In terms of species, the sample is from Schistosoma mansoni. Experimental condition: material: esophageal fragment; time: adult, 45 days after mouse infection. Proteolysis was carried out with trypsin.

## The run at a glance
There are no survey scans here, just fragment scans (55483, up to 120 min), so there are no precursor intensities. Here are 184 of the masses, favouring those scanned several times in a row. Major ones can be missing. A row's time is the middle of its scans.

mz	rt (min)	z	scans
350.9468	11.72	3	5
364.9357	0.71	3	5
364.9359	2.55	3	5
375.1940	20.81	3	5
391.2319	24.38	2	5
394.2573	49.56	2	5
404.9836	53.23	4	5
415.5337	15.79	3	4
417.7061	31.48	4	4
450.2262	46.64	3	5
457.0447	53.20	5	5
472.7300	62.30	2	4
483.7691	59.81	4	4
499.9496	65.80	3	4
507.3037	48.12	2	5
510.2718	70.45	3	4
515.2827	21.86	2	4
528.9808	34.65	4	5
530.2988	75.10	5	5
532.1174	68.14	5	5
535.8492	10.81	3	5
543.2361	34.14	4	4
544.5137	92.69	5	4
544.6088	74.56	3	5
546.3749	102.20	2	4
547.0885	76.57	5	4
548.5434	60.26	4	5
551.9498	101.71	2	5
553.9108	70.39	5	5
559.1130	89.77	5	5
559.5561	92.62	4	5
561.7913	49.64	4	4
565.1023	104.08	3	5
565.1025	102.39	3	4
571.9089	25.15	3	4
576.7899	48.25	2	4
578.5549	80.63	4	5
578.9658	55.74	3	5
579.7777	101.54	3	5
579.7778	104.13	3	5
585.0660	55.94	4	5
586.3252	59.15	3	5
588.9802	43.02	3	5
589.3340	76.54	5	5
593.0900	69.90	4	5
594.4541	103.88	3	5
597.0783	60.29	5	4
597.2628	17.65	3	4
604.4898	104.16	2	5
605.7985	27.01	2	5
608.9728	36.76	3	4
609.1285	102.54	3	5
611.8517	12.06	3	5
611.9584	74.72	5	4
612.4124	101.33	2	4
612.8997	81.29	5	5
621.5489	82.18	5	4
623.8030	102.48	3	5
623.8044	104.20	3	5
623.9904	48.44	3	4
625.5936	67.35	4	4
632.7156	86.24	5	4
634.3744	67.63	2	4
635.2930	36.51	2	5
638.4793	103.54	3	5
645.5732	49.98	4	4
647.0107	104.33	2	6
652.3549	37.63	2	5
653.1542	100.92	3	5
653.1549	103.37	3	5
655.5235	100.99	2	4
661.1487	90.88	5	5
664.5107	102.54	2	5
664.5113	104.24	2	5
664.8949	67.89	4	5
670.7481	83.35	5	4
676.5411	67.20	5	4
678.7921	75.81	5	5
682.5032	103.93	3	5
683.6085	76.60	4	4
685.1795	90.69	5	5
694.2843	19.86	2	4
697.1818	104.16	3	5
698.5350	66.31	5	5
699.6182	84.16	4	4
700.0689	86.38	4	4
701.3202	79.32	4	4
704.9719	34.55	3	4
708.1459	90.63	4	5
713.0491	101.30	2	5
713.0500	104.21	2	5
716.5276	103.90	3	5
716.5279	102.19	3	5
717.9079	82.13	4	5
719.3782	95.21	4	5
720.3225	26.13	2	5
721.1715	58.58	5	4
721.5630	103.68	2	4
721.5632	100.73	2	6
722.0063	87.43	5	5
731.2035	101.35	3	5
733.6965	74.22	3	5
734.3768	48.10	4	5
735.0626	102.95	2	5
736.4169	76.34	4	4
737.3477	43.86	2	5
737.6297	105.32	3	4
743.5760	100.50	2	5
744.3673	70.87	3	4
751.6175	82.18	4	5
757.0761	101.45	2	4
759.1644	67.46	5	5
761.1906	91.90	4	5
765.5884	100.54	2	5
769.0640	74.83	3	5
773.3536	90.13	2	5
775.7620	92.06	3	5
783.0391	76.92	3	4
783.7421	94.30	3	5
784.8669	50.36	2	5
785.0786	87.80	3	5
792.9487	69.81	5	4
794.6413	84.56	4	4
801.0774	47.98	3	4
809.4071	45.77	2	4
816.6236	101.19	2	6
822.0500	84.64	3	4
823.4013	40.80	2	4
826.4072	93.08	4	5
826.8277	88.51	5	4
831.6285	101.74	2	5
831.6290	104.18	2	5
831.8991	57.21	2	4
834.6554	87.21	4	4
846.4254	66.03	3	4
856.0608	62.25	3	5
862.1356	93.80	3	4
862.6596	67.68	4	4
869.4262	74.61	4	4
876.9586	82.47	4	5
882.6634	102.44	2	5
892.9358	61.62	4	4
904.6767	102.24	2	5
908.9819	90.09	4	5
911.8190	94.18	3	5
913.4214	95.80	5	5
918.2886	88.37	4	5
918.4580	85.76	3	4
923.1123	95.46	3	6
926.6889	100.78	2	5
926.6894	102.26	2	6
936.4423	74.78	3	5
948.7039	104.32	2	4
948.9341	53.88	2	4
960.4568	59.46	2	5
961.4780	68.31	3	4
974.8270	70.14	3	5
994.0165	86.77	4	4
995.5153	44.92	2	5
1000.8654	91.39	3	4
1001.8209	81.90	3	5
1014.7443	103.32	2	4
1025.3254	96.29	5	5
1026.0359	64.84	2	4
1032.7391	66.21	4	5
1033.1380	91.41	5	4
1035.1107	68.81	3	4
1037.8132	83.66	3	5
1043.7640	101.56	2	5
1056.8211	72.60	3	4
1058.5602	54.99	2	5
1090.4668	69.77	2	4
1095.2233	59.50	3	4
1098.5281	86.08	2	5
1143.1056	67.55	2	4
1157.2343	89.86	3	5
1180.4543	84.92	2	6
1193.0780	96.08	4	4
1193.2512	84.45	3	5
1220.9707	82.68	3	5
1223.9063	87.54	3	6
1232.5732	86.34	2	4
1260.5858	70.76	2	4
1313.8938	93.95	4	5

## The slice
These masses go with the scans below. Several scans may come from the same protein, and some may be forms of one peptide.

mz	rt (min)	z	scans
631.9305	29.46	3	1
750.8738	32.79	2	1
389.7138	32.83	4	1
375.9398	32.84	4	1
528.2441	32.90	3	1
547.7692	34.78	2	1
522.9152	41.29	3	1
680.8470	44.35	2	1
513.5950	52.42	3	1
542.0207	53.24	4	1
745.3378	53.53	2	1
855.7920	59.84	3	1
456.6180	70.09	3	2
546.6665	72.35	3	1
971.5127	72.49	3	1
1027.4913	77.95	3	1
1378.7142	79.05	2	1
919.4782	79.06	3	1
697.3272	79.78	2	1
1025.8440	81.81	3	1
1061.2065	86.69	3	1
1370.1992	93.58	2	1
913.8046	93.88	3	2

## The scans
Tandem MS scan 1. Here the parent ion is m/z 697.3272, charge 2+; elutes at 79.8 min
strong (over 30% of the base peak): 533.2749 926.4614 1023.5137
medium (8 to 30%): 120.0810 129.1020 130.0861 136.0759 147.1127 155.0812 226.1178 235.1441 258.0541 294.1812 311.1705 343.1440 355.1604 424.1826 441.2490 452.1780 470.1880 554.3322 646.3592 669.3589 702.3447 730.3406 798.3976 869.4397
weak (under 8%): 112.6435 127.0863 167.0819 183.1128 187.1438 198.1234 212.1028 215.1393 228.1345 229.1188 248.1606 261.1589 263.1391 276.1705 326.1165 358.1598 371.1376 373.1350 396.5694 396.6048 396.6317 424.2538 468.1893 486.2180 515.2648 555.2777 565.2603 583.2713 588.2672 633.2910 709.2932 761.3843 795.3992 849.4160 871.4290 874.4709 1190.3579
Rank 1: C(+57.02)N(-17.03)LPGAEDLFFK
Assignment confidence: moderate
Explained peaks: y_1 147.1127; y_2 294.1812; y_3 441.2490; y_4 554.3322; y_5 669.3589; y_6 798.3976; y_7 869.4397; y_8 926.4614; y_9 1023.5137; b_2 258.0541; b_3 371.1376; b_4 468.1893; y_1-H2O 129.1020; y_1-NH3 130.0861; y_2-H2O 276.1705; a_3 343.1440; int PG-CO 127.0863; int PG 155.0812; int PGA 226.1178; int DL 229.1188; int LF 261.1589; int PGAE 355.1604; int EDL 358.1598; int GAED 373.1350; int PGAED 470.1880; int PGAEDL 583.2713; F immonium 120.0810

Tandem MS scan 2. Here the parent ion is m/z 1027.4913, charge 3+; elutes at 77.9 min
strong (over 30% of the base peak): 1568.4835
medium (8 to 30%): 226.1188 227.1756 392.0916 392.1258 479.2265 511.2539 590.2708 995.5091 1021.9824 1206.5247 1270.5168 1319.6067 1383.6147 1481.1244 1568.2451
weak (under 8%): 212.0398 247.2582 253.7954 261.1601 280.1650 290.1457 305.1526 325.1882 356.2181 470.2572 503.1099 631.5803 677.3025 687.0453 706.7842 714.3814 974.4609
Rank 1: LLEMNLMSAPQVADAILGNQM(+15.99)FSHYDR
Assignment confidence: high
Explained peaks: y_2 290.1457; y_4 590.2708; y_5 677.3025; y_10 1270.5168; y_11 1383.6147; b_2 227.1756; b_3 356.2181; b_6 714.3814; y_10-CH4SO 1206.5247; y_11-CH4SO 1319.6067; int PQV 325.1882; int PQVAD 511.2539

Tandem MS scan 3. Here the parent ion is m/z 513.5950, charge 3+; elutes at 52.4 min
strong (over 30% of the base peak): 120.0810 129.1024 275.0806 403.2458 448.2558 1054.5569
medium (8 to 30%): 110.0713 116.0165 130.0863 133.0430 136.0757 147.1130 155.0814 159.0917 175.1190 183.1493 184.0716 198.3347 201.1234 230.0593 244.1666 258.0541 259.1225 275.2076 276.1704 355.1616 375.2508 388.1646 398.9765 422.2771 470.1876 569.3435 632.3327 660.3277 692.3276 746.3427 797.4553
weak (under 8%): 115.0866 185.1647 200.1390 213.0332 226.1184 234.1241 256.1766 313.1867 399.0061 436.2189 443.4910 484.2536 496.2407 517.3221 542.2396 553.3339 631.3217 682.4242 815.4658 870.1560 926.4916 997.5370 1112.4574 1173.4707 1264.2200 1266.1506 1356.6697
Rank 1: C(+57.02)NLPGAEDLFFKK
Assignment confidence: very high
Explained peaks: y_1 147.1130; y_2 275.2076; y_3 422.2771; y_4 569.3435; y_5 682.4242; y_6 797.4553; y_7 926.4916; y_8 997.5370; y_9 1054.5569; b_2 275.0806; b_3 388.1646; b_5 542.2396; y_1-H2O 129.1024; y_1-NH3 130.0863; b_2-NH3 258.0541; a_1 133.0430; int PGA 226.1184; int PGAE 355.1616; int PGAED 470.1876; F immonium 120.0810

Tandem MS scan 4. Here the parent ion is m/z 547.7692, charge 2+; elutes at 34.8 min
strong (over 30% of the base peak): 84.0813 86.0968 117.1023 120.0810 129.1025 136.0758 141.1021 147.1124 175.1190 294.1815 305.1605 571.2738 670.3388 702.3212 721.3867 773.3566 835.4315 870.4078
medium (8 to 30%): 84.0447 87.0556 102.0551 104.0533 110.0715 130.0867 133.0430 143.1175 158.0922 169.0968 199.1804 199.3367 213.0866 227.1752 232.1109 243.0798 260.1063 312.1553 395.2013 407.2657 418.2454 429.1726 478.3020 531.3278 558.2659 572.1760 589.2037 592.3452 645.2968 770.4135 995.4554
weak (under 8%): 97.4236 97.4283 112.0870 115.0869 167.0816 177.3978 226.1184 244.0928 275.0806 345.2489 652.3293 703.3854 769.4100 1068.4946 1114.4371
Rank 1: VC(+57.02)NENALFK
Assignment confidence: very high
Explained peaks: y_1 147.1124; y_2 294.1815; y_3 407.2657; y_4 478.3020; y_5 592.3452; y_6 721.3867; y_7 835.4315; y_8 995.4554; b_2 260.1063; y_1-H2O 129.1025; y_1-NH3 130.0867; a_2 232.1109; int NENA 429.1726; E-H2O immonium 84.0447; K-NH3 immonium 84.0813; L/I immonium 86.0968; N immonium 87.0556; E immonium 102.0551; F immonium 120.0810; C(cam) immonium 133.0430
Probably co-isolated: KTEPDVVPAGSYYGR, 3+, precursor 546.94. Ions: y_1 175.1190; y_3 395.2013; y_4 558.2659; b_5 571.2738; y_5 645.2968; b_6 670.3388; y_6 702.3212; b_7 769.4100; y_7 773.3566; y_8 870.4078

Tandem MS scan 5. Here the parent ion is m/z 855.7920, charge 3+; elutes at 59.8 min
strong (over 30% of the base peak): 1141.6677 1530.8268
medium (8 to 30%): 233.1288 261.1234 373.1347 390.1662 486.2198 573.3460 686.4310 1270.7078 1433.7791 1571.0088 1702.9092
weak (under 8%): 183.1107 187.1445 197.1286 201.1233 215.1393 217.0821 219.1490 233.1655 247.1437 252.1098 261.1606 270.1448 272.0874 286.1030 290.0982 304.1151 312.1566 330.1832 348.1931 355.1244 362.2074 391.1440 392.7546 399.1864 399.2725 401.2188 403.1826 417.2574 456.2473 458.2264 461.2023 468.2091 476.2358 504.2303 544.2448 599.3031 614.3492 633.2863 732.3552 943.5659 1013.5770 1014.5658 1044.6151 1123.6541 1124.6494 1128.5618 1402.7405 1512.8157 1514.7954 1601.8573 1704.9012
Rank 1: ISSDTIFVTAPYEPTSGIIGVNRK
Assignment confidence: very high
Explained peaks: y_3 417.2574; y_5 573.3460; y_6 686.4310; y_9 943.5659; y_10 1044.6151; y_11 1141.6677; y_12 1270.7078; y_13 1433.7791; y_14 1530.8268; y_15 1601.8573; y_16 1702.9092; b_2 201.1233; b_4 403.1826; b_5 504.2303; y_11-H2O 1123.6541; y_11-NH3 1124.6494; y_14-H2O 1512.8157; b_2-H2O 183.1107; b_3-H2O 270.1448; b_5-H2O 486.2198; b_6-H2O 599.3031; a_5 476.2358; int TI-CO 187.1445; int TI-H2O 197.1286; int TI 215.1393; int DT 217.0821; int FV-CO 219.1490; int PY-CO 233.1288; int IF-CO 233.1655; int FV 247.1437; int PY 261.1234; int IF 261.1606; int SSD-H2O 272.0874; int SDT-H2O 286.1030; int SSD 290.0982; int SDT 304.1151; int FVT-H2O 330.1832; int FVT 348.1931; int TIF 362.2074; int PYE 390.1662; int SSDT 391.1440; int PTSGI 456.2473; int APYE 461.2023

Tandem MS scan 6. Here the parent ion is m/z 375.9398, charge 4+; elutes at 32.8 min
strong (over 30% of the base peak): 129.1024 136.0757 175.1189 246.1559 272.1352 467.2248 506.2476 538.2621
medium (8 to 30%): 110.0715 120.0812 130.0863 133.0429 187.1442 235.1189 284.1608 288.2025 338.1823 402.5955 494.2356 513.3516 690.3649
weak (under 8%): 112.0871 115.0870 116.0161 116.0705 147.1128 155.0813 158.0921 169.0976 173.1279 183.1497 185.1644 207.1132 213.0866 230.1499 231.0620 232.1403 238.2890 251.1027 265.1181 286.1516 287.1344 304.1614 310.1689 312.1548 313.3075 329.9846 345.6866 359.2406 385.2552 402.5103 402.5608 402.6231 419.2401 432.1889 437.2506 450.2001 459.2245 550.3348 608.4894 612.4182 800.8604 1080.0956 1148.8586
Rank 1: RDPHLAC(+57.02)IAYER
Assignment confidence: very high
Explained peaks: y_1 175.1189; y_2 304.1614; y_3 467.2248; y_4 538.2621; b_2 272.1352; b_4 506.2476; b_5^2 310.1689; b_5^3 207.1132; b_6 690.3649; b_6^2 345.6866; y_1-NH3 158.0921; y_2-H2O 286.1516; y_2-NH3 287.1344; y_3-NH3 450.2001; int DP 213.0866; int PH 235.1189; int PHLA 419.2401; H immonium 110.0715; R-NH3 immonium 112.0871; C(cam) immonium 133.0429; Y immonium 136.0757

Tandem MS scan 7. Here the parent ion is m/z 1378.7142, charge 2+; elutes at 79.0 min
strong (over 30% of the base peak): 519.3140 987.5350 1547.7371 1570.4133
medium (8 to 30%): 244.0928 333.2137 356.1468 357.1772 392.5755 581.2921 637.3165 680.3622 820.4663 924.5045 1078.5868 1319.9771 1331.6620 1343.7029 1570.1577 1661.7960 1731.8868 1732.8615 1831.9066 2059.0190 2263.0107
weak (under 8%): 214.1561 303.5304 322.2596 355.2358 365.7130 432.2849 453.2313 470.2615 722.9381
Rank 1: QLIDQVVQTALSETQDPEEISVSVK
Assignment confidence: high
Explained peaks: y_3 333.2137; y_4 432.2849; y_5 519.3140; y_9 987.5350; y_12 1331.6620; y_14 1547.7371; y_16 1731.8868; b_3 355.2358; b_4 470.2615; b_8 924.5045; b_4-NH3 453.2313; b_5-NH3 581.2921; b_6-NH3 680.3622; b_10-H2O 1078.5868; a_2 214.1561; int DQ 244.0928; int PEE 356.1468; int IDQ 357.1772

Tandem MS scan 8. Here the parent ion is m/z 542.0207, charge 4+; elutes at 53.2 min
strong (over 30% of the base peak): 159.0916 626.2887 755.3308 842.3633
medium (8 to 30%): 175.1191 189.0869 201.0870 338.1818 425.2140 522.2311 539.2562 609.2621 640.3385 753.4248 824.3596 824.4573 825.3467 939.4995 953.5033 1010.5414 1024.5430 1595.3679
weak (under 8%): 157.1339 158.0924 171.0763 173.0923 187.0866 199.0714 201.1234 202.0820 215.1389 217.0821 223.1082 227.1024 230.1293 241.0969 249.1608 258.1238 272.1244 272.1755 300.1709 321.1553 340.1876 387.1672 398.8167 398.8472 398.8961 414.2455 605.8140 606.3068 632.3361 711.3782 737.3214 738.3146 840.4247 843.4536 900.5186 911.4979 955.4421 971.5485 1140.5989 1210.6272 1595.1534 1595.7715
Rank 1: RKEPELWAEALSESNSYR
Assignment confidence: very high
Explained peaks: y_1 175.1191; y_2 338.1818; y_3 425.2140; y_4 539.2562; y_5 626.2887; y_6 755.3308; y_7 842.3633; y_8 955.4421; b_3 414.2455; b_5 640.3385; b_6 753.4248; b_7 939.4995; b_8 1010.5414; b_10 1210.6272; b_10^2 605.8140; y_1-NH3 158.0924; y_2-NH3 321.1553; y_4-NH3 522.2311; y_5-NH3 609.2621; y_6-H2O 737.3214; y_7-H2O 824.3596; int AE-CO 173.0923; int SE-CO 189.0869; int SE-H2O 199.0714; int AE 201.0870; int LS 201.1234; int SN 202.0820; int SE 217.0821; int EP 227.1024; int WA-CO 230.1293; int WA 258.1238; int AEA 272.1244; int LW-CO 272.1755; int LW 300.1709; int PEL 340.1876; int WAE 387.1672; W immonium 159.0916

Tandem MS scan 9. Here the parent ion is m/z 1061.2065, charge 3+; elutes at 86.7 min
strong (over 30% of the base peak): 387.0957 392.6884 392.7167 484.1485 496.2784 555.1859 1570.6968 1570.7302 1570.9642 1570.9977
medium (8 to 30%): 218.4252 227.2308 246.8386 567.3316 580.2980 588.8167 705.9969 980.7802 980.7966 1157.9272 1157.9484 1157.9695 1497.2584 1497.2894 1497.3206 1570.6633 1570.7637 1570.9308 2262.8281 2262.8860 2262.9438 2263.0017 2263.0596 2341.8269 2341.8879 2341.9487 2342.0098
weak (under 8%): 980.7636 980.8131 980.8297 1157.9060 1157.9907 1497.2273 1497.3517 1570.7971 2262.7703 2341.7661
Rank 1: C(+57.02)N(-17.03)EPAVWSLLAHAQLAQGSIKEAIDSYVK
Assignment confidence: low
Explained peaks: y_4 496.2784; b_3 387.0957; b_4 484.1485; b_5 555.1859

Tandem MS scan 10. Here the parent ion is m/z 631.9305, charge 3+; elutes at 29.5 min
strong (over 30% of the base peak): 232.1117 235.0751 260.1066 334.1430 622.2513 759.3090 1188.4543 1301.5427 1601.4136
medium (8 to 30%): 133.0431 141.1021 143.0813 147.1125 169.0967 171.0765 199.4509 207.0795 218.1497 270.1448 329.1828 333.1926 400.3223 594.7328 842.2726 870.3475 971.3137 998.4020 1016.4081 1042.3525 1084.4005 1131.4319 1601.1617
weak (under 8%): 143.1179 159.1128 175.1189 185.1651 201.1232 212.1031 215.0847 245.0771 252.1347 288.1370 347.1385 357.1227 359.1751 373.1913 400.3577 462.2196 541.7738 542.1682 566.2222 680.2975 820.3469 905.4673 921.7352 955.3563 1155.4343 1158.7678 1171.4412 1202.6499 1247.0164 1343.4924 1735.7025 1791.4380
Rank 1: M(+15.99)SVC(+57.02)VLGDEQHC(+57.02)DEAK
Assignment confidence: very high
Explained peaks: y_1 147.1125; y_2 218.1497; y_4 462.2196; y_5 622.2513; y_6 759.3090; y_8 1016.4081; y_9 1131.4319; y_9^2 566.2222; y_10 1188.4543; y_10^2 594.7328; y_11 1301.5427; b_2 235.0751; b_3 334.1430; y_2-NH3 201.1232; y_3-H2O 329.1828; y_7-NH3 870.3475; y_8-H2O 998.4020; y_10-NH3 1171.4412; b_2-CH4SO 171.0765; b_3-CH4SO 270.1448; a_2 207.0795; int VC(+57.02)-CO 232.1117; int DE 245.0771; int VC(+57.02) 260.1066; int SVC(+57.02) 347.1385; int VC(+57.02)V 359.1751; int C(+57.02)VL 373.1913; int HC(+57.02)DE 542.1682; C(cam) immonium 133.0431

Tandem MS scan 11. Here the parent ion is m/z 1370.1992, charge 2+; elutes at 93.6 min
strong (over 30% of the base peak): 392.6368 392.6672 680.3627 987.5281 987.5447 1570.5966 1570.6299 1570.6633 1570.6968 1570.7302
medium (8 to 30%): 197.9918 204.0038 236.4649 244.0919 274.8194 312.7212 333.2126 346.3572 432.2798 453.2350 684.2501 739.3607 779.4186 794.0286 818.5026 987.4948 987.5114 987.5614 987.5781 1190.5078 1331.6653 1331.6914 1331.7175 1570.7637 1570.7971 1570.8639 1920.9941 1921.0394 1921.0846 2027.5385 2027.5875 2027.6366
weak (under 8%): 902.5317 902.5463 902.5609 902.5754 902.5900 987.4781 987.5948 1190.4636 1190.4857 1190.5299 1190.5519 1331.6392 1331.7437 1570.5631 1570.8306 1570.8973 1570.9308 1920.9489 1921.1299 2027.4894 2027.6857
Relative to scan 7, the neutral mass is about 17.03 Da lighter. Recurring here: scan 7's y_3, y_4, y_9 and y_12. Shifted by that mass: scan 7's b_4 to 453.2350.
Rank 1: (-17.03)-QLIDQVVQTALSETQDPEEISVSVK
Assignment confidence: high
Explained peaks: y_3 333.2126; y_4 432.2798; y_9 987.5281; y_12 1331.6653; b_4 453.2350; b_6 680.3627; b_7 779.4186

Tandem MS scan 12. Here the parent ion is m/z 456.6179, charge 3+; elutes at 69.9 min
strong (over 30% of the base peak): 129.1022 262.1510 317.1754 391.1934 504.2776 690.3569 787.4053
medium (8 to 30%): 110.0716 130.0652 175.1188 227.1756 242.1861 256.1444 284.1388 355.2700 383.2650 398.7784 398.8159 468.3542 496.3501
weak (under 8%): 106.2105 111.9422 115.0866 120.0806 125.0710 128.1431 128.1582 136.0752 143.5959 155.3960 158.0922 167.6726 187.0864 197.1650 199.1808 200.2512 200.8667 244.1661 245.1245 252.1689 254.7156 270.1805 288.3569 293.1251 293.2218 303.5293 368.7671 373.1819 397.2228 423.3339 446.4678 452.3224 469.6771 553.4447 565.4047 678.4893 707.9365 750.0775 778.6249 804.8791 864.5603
Rank 1: LKLLLPWLESR
Assignment confidence: very high
Explained peaks: y_1 175.1188; y_2 262.1510; y_3 391.1934; y_4 504.2776; y_5 690.3569; y_6 787.4053; b_2 242.1861; b_3 355.2700; b_4 468.3542; b_6 678.4893; y_1-NH3 158.0922; y_2-NH3 245.1245; y_3-H2O 373.1819; int LL-CO 199.1808; int LL 227.1756; int PW-CO 256.1444; int PW 284.1388; int LPW 397.2228

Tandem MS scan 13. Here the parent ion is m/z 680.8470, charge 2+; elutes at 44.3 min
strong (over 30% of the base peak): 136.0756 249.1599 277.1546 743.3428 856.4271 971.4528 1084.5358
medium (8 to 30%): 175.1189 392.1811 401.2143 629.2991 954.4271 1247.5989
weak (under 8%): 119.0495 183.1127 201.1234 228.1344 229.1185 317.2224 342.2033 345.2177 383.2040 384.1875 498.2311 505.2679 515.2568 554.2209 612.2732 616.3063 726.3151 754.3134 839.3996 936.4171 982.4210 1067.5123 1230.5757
Rank 1: IYIDLNNNPER
Assignment confidence: very high
Explained peaks: y_1 175.1189; y_3 401.2143; y_4 515.2568; y_5 629.2991; y_6 743.3428; y_7 856.4271; y_8 971.4528; y_9 1084.5358; y_10 1247.5989; b_2 277.1546; b_4 505.2679; y_3-H2O 383.2040; y_3-NH3 384.1875; y_4-NH3 498.2311; y_5-NH3 612.2732; y_6-NH3 726.3151; y_7-NH3 839.3996; y_8-NH3 954.4271; y_9-NH3 1067.5123; y_10-NH3 1230.5757; a_2 249.1599; int ID-CO 201.1234; int LN 228.1344; int ID 229.1185; int IDL 342.2033; int YID 392.1811; Y immonium 136.0756

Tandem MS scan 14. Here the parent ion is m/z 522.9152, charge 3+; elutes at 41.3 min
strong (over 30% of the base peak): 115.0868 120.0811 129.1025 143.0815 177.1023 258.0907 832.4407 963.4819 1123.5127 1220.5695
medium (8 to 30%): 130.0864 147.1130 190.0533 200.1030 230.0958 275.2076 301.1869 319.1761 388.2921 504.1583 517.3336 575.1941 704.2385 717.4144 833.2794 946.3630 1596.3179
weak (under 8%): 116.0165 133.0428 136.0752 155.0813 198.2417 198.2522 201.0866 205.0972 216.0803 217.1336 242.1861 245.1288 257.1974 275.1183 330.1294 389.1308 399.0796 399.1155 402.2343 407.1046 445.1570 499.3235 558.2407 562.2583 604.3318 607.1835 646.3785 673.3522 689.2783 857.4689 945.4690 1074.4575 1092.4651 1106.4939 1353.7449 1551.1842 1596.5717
Rank 1: AAGFPC(+57.02)MDAEELKK
Assignment confidence: very high
Explained peaks: y_1 147.1130; y_2 275.2076; y_3 388.2921; y_4 517.3336; y_5 646.3785; y_6 717.4144; y_7 832.4407; y_8 963.4819; y_9 1123.5127; y_9^2 562.2583; y_10 1220.5695; b_2 143.0815; b_3 200.1030; y_1-H2O 129.1025; y_1-NH3 130.0864; y_2-H2O 257.1974; y_4-H2O 499.3235; y_8-H2O 945.4690; y_9-NH3 1106.4939; a_2 115.0868; int GF-CO 177.1023; int AE 201.0866; int GF 205.0972; int FP-CO 217.1336; int PC(+57.02)-CO 230.0958; int LK 242.1861; int FP 245.1288; int PC(+57.02) 258.0907; int AEE 330.1294; int PC(+57.02)M 389.1308; int C(+57.02)MD 407.1046; int DAEE 445.1570; int PC(+57.02)MD 504.1583; int PC(+57.02)MDA 575.1941; int PC(+57.02)MDAE 704.2385; F immonium 120.0811; C(cam) immonium 133.0428

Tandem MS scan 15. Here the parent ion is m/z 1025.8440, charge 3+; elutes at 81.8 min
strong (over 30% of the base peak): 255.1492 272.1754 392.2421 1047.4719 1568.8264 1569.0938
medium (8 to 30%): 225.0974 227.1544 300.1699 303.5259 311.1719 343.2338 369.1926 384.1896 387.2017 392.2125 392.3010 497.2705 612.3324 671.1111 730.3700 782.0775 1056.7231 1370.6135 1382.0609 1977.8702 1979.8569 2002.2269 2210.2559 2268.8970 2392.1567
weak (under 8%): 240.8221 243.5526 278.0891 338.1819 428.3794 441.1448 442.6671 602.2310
Rank 1: WISVNTIALVTGTSVYHWAMDGESNPVK
Assignment confidence: low
Explained peaks: y_3 343.2338; y_7 730.3700; y_10 1047.4719; y_12 1370.6135; b_2 300.1699; b_3 387.2017; b_3-H2O 369.1926; a_2 272.1754; int NPV 311.1719

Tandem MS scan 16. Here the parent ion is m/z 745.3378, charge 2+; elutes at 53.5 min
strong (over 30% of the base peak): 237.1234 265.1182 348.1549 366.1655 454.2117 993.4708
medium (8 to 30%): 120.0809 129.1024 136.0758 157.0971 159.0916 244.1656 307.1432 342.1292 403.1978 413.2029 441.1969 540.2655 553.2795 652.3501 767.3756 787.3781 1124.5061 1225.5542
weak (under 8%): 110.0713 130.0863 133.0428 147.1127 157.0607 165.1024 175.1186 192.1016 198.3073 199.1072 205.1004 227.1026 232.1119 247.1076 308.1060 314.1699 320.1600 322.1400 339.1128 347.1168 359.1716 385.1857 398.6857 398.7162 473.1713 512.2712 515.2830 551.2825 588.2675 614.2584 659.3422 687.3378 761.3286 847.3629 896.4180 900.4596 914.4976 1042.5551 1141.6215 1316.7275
Rank 1: TYTMPEDVVFC(+57.02)K
Assignment confidence: very high
Explained peaks: y_1 147.1127; y_2 307.1432; y_3 454.2117; y_4 553.2795; y_5 652.3501; y_6 767.3756; y_7 896.4180; y_8 993.4708; y_9 1124.5061; y_10 1225.5542; b_2 265.1182; b_3 366.1655; y_1-H2O 129.1024; y_1-NH3 130.0863; b_2-H2O 247.1076; b_3-H2O 348.1549; a_2 237.1234; int PE-CO 199.1072; int PE 227.1026; int FC(+57.02) 308.1060; int DVV 314.1699; int PED 342.1292; int PEDV 441.1969; int MPED 473.1713; int PEDVV 540.2655; int PEDVVF 687.3378; F immonium 120.0809; C(cam) immonium 133.0428; Y immonium 136.0758

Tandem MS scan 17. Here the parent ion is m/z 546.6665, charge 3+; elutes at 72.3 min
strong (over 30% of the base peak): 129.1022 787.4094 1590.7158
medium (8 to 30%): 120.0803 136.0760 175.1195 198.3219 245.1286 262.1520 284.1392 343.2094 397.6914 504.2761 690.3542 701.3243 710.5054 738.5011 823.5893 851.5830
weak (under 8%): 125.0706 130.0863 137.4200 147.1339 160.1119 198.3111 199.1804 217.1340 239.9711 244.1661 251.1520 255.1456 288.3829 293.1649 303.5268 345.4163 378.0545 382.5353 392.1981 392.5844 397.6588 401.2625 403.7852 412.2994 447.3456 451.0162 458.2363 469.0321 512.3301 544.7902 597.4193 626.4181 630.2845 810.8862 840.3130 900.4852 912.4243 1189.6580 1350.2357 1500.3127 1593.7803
Compared with scan 12, the neutral mass is about 270.15 Da heavier. The peaks in common include scan 12's y_1, y_2, y_4, y_5 and y_6. Moved by the same mass: that scan's b_2 to 512.3301 (b_4 here), b_4 to 738.5011 (b_6 here).
Rank 1: NRLKLLLPWLESR
Assignment confidence: very high
Explained peaks: y_1 175.1195; y_2 262.1520; y_4 504.2761; y_5 690.3542; y_6 787.4094; y_7 900.4852; b_4 512.3301; b_6 738.5011; b_7 851.5830; y_2-NH3 245.1286; a_6 710.5054; a_7 823.5893

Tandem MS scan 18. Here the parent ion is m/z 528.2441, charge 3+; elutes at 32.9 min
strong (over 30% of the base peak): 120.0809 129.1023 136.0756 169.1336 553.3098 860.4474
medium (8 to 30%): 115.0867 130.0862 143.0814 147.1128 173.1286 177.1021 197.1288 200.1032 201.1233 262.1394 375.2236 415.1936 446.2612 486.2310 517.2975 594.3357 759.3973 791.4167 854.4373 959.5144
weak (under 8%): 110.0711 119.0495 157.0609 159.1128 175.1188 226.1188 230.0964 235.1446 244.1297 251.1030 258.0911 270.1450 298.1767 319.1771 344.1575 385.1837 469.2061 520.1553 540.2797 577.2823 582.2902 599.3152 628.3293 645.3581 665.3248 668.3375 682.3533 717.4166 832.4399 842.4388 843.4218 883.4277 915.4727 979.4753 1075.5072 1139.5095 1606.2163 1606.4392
Compared with scan 14, the neutral mass is about 15.99 Da heavier. Shared peaks include scan 14's b_2, b_3, y_1, y_6 and y_7. Shifted by that mass: scan 14's y_8 to 979.4753, y_9 to 1139.5095.
Rank 1: AAGFPC(+57.02)M(+15.99)DAEELKK
Assignment confidence: very high
Explained peaks: y_1 147.1128; y_6 717.4166; y_7 832.4399; y_8 979.4753; y_9 1139.5095; b_2 143.0814; b_3 200.1032; y_1-H2O 129.1023; y_1-NH3 130.0862; y_8-CH4SO 915.4727; y_9-CH4SO 1075.5072; a_2 115.0867; F immonium 120.0809

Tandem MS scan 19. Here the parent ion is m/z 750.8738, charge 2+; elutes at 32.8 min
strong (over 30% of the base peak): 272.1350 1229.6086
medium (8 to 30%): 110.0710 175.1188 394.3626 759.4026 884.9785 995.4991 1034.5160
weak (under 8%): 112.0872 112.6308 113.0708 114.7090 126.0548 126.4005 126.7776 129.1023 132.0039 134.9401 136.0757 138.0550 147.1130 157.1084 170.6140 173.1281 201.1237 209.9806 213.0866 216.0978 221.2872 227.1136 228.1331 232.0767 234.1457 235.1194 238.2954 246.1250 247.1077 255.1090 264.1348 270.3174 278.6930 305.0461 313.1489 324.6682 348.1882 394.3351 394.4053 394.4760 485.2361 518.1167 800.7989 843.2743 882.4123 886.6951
Rank 1: RDPHLAC(+57.02)IAYER
Assignment confidence: high
Explained peaks: y_1 175.1188; y_7 882.4123; y_8 995.4991; y_10 1229.6086; b_2 272.1350; b_9 1034.5160; y_1-H2O 157.1084; b_2-NH3 255.1090; int DP 213.0866; int AC(+57.02) 232.0767; int PH 235.1194; H immonium 110.0710; R-NH3 immonium 112.0872; Y immonium 136.0757

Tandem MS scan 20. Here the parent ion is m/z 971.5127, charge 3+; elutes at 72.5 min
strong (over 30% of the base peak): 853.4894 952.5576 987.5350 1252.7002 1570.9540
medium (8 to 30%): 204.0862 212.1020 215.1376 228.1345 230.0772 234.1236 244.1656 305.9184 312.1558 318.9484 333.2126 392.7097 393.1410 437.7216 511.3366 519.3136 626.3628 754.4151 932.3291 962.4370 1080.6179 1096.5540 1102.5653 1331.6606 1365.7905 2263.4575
Relative to scan 7, the neutral mass is about 156.10 Da heavier. Recurring here: that scan's y_3, y_5, y_9 and y_12. Shifted by that mass: scan 7's b_3 to 511.3366 (b_4 here), b_4 to 626.3628 (b_5 here), b_8 to 1080.6179 (b_9 here).
Rank 1: RQLIDQVVQTALSETQDPEEISVSVK
Assignment confidence: very high
Explained peaks: y_3 333.2126; y_5 519.3136; y_9 987.5350; y_10 1102.5653; y_12 1331.6606; b_4 511.3366; b_5 626.3628; b_6 754.4151; b_7 853.4894; b_8 952.5576; b_9 1080.6179; b_11 1252.7002; b_12 1365.7905; int QV 228.1345

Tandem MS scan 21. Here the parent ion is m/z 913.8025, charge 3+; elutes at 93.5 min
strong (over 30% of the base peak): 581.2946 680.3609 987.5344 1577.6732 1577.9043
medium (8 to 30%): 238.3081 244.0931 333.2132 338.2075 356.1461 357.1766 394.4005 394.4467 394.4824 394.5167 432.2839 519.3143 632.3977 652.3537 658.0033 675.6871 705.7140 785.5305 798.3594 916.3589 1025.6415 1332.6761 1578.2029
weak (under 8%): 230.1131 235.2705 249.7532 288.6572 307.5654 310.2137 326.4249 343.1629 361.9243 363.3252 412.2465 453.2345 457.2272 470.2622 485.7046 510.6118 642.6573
Same neutral mass as scan 11, at another charge and at about the same time. The peaks in common include scan 11's b_4, b_6, y_3, y_4 and y_9.
Rank 1: (-17.03)-QLIDQVVQTALSETQDPEEISVSVK
Assignment confidence: high
Explained peaks: y_3 333.2132; y_4 432.2839; y_5 519.3143; y_6 632.3977; y_9 987.5344; b_3 338.2075; b_4 453.2345; b_5 581.2946; b_6 680.3609; a_3 310.2137; int DQV 343.1629; int PEE 356.1461; int IDQ 357.1766; int LIDQ 470.2622

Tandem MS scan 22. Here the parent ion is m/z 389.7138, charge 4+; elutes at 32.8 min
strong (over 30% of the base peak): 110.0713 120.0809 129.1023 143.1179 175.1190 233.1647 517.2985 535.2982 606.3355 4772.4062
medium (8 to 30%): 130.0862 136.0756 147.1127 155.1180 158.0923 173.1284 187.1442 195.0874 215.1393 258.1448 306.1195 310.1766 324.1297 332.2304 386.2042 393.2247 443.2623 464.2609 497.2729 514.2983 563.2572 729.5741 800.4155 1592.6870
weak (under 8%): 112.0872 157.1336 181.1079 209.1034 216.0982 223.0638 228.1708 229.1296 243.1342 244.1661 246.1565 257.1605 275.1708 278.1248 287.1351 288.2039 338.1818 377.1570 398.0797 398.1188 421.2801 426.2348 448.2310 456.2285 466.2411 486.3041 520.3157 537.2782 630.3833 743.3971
Rank 1: KVSQAIEGHAAAFAR
Assignment confidence: very high
Explained peaks: y_1 175.1190; y_2 246.1565; y_3 393.2247; y_4 464.2609; y_5 535.2982; y_6 606.3355; y_7 743.3971; y_8 800.4155; b_2 228.1708; b_4 443.2623; b_5 514.2983; y_1-NH3 158.0923; y_2-NH3 229.1296; y_9-H2O^2 456.2285; b_4-NH3 426.2348; b_5-NH3 497.2729; a_5 486.3041; int HA-CO 181.1079; int GH 195.0874; int HA 209.1034; int IE-CO 215.1393; int SQ 216.0982; int IE 243.1342; int SQA 287.1351; int EGH-H2O 306.1195; int EGH 324.1297; int VSQA 386.2042; H immonium 110.0713; R-NH3 immonium 112.0872; F immonium 120.0809

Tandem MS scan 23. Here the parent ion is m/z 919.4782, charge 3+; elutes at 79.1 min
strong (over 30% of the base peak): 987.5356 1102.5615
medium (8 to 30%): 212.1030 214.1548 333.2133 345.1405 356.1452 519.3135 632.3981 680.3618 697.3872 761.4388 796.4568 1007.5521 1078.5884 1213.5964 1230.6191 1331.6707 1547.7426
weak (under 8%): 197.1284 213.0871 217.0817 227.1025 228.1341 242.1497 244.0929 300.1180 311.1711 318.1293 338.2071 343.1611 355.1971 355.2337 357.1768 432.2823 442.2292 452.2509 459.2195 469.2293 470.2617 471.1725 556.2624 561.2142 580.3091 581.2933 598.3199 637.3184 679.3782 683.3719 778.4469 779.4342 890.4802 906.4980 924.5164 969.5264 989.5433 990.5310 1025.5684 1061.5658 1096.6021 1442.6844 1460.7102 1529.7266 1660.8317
Same neutral mass as scan 7, at another charge and at about the same time. Recurring here: scan 7's b_4, b_8, y_3, y_4, y_5, y_9, y_12 and y_14.
Rank 1: QLIDQVVQTALSETQDPEEISVSVK
Assignment confidence: very high
Explained peaks: y_3 333.2133; y_4 432.2823; y_5 519.3135; y_6 632.3981; y_7 761.4388; y_8 890.4802; y_9 987.5356; y_10 1102.5615; y_11 1230.6191; y_12 1331.6707; y_13 1460.7102; y_14 1547.7426; y_15 1660.8317; b_2 242.1497; b_3 355.2337; b_4 470.2617; b_5 598.3199; b_6 697.3872; b_7 796.4568; b_8 924.5164; b_9 1025.5684; b_10 1096.6021; y_9-H2O 969.5264; y_11-NH3 1213.5964; y_14-H2O 1529.7266; b_3-NH3 338.2071; b_4-H2O 452.2509; b_5-H2O 580.3091; b_5-NH3 581.2933; b_6-H2O 679.3782; b_6-NH3 680.3618; b_7-H2O 778.4469; b_7-NH3 779.4342; b_8-H2O 906.4980; b_9-H2O 1007.5521; b_10-H2O 1078.5884; a_2 214.1548; int DP 213.0871; int SE 217.0817; int PE 227.1025; int QV 228.1341; int DQ 244.0929; int SET-H2O 300.1180; int SET 318.1293; int DQV 343.1611; int TQD 345.1405; int PEE 356.1452; int IDQ 357.1768; int DQVV 442.2292; int PEEI 469.2293; int DPEE 471.1725; int PEEIS 556.2624

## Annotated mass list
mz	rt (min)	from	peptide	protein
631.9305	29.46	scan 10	M(+15.99)SVC(+57.02)VLGDEQHC(+57.02)DEAK	Large ribosomal subunit protein uL1 (G4VJT2)
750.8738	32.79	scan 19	RDPHLAC(+57.02)IAYER	Clathrin heavy chain (A0A3Q0KQD5)
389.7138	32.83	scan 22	KVSQAIEGHAAAFAR	Clathrin heavy chain (A0A3Q0KQD5)
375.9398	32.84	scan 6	RDPHLAC(+57.02)IAYER	Clathrin heavy chain (A0A3Q0KQD5)
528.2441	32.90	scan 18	AAGFPC(+57.02)M(+15.99)DAEELKK	Large ribosomal subunit protein uL1 (G4VJT2)
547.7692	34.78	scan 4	VC(+57.02)NENALFK	Clathrin heavy chain (A0A3Q0KQD5)
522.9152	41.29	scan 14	AAGFPC(+57.02)MDAEELKK	Large ribosomal subunit protein uL1 (G4VJT2)
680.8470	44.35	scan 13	IYIDLNNNPER	Clathrin heavy chain (A0A3Q0KQD5)
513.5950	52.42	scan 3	C(+57.02)NLPGAEDLFFKK	Clathrin heavy chain (A0A3Q0KQD5)
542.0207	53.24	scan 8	RKEPELWAEALSESNSYR	Clathrin heavy chain (A0A3Q0KQD5)
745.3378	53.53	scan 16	TYTMPEDVVFC(+57.02)K	Clathrin heavy chain (A0A3Q0KQD5)
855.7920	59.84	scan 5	ISSDTIFVTAPYEPTSGIIGVNRK	Clathrin heavy chain (A0A3Q0KQD5)
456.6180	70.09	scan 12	LKLLLPWLESR	Clathrin heavy chain (A0A3Q0KQD5)
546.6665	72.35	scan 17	NRLKLLLPWLESR	Clathrin heavy chain (A0A3Q0KQD5)
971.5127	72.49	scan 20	RQLIDQVVQTALSETQDPEEISVSVK	Clathrin heavy chain (A0A3Q0KQD5)
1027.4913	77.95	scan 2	LLEMNLMSAPQVADAILGNQM(+15.99)FSHYDR	Clathrin heavy chain (A0A3Q0KQD5)
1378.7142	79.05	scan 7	QLIDQVVQTALSETQDPEEISVSVK	Clathrin heavy chain (A0A3Q0KQD5)
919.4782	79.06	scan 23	QLIDQVVQTALSETQDPEEISVSVK	Clathrin heavy chain (A0A3Q0KQD5)
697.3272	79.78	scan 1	C(+57.02)N(-17.03)LPGAEDLFFK (uncertain)	Clathrin heavy chain (A0A3Q0KQD5), if the peptide is right
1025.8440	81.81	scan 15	WISVNTIALVTGTSVYHWAMDGESNPVK (uncertain)	Clathrin heavy chain (A0A3Q0KQD5), if the peptide is right
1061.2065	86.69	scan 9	C(+57.02)N(-17.03)EPAVWSLLAHAQLAQGSIKEAIDSYVK (only a guess)	Clathrin heavy chain (A0A3Q0KQD5), if the peptide is right
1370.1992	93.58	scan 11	(-17.03)-QLIDQVVQTALSETQDPEEISVSVK	Clathrin heavy chain (A0A3Q0KQD5)
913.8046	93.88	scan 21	(-17.03)-QLIDQVVQTALSETQDPEEISVSVK	Clathrin heavy chain (A0A3Q0KQD5)

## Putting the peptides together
- Scans 2, 3, 4, 5, 6, 7, 8, 11, 12, 13, 16, 17, 19, 20, 21, 22 and 23: 13 peptides of Clathrin heavy chain (A0A3Q0KQD5). These scans cover residues 102-113, 190-204, 299-322, 356-368, 585-611, 854-866, 883-893, 913-924, 934-942 and 951-994 of its 1685 residues. Scans 1, 9 and 15 may belong here too.
- Scans 10, 14 and 18: 2 peptides of Large ribosomal subunit protein uL1 (G4VJT2). These scans cover residues 63-92 of its 217 residues.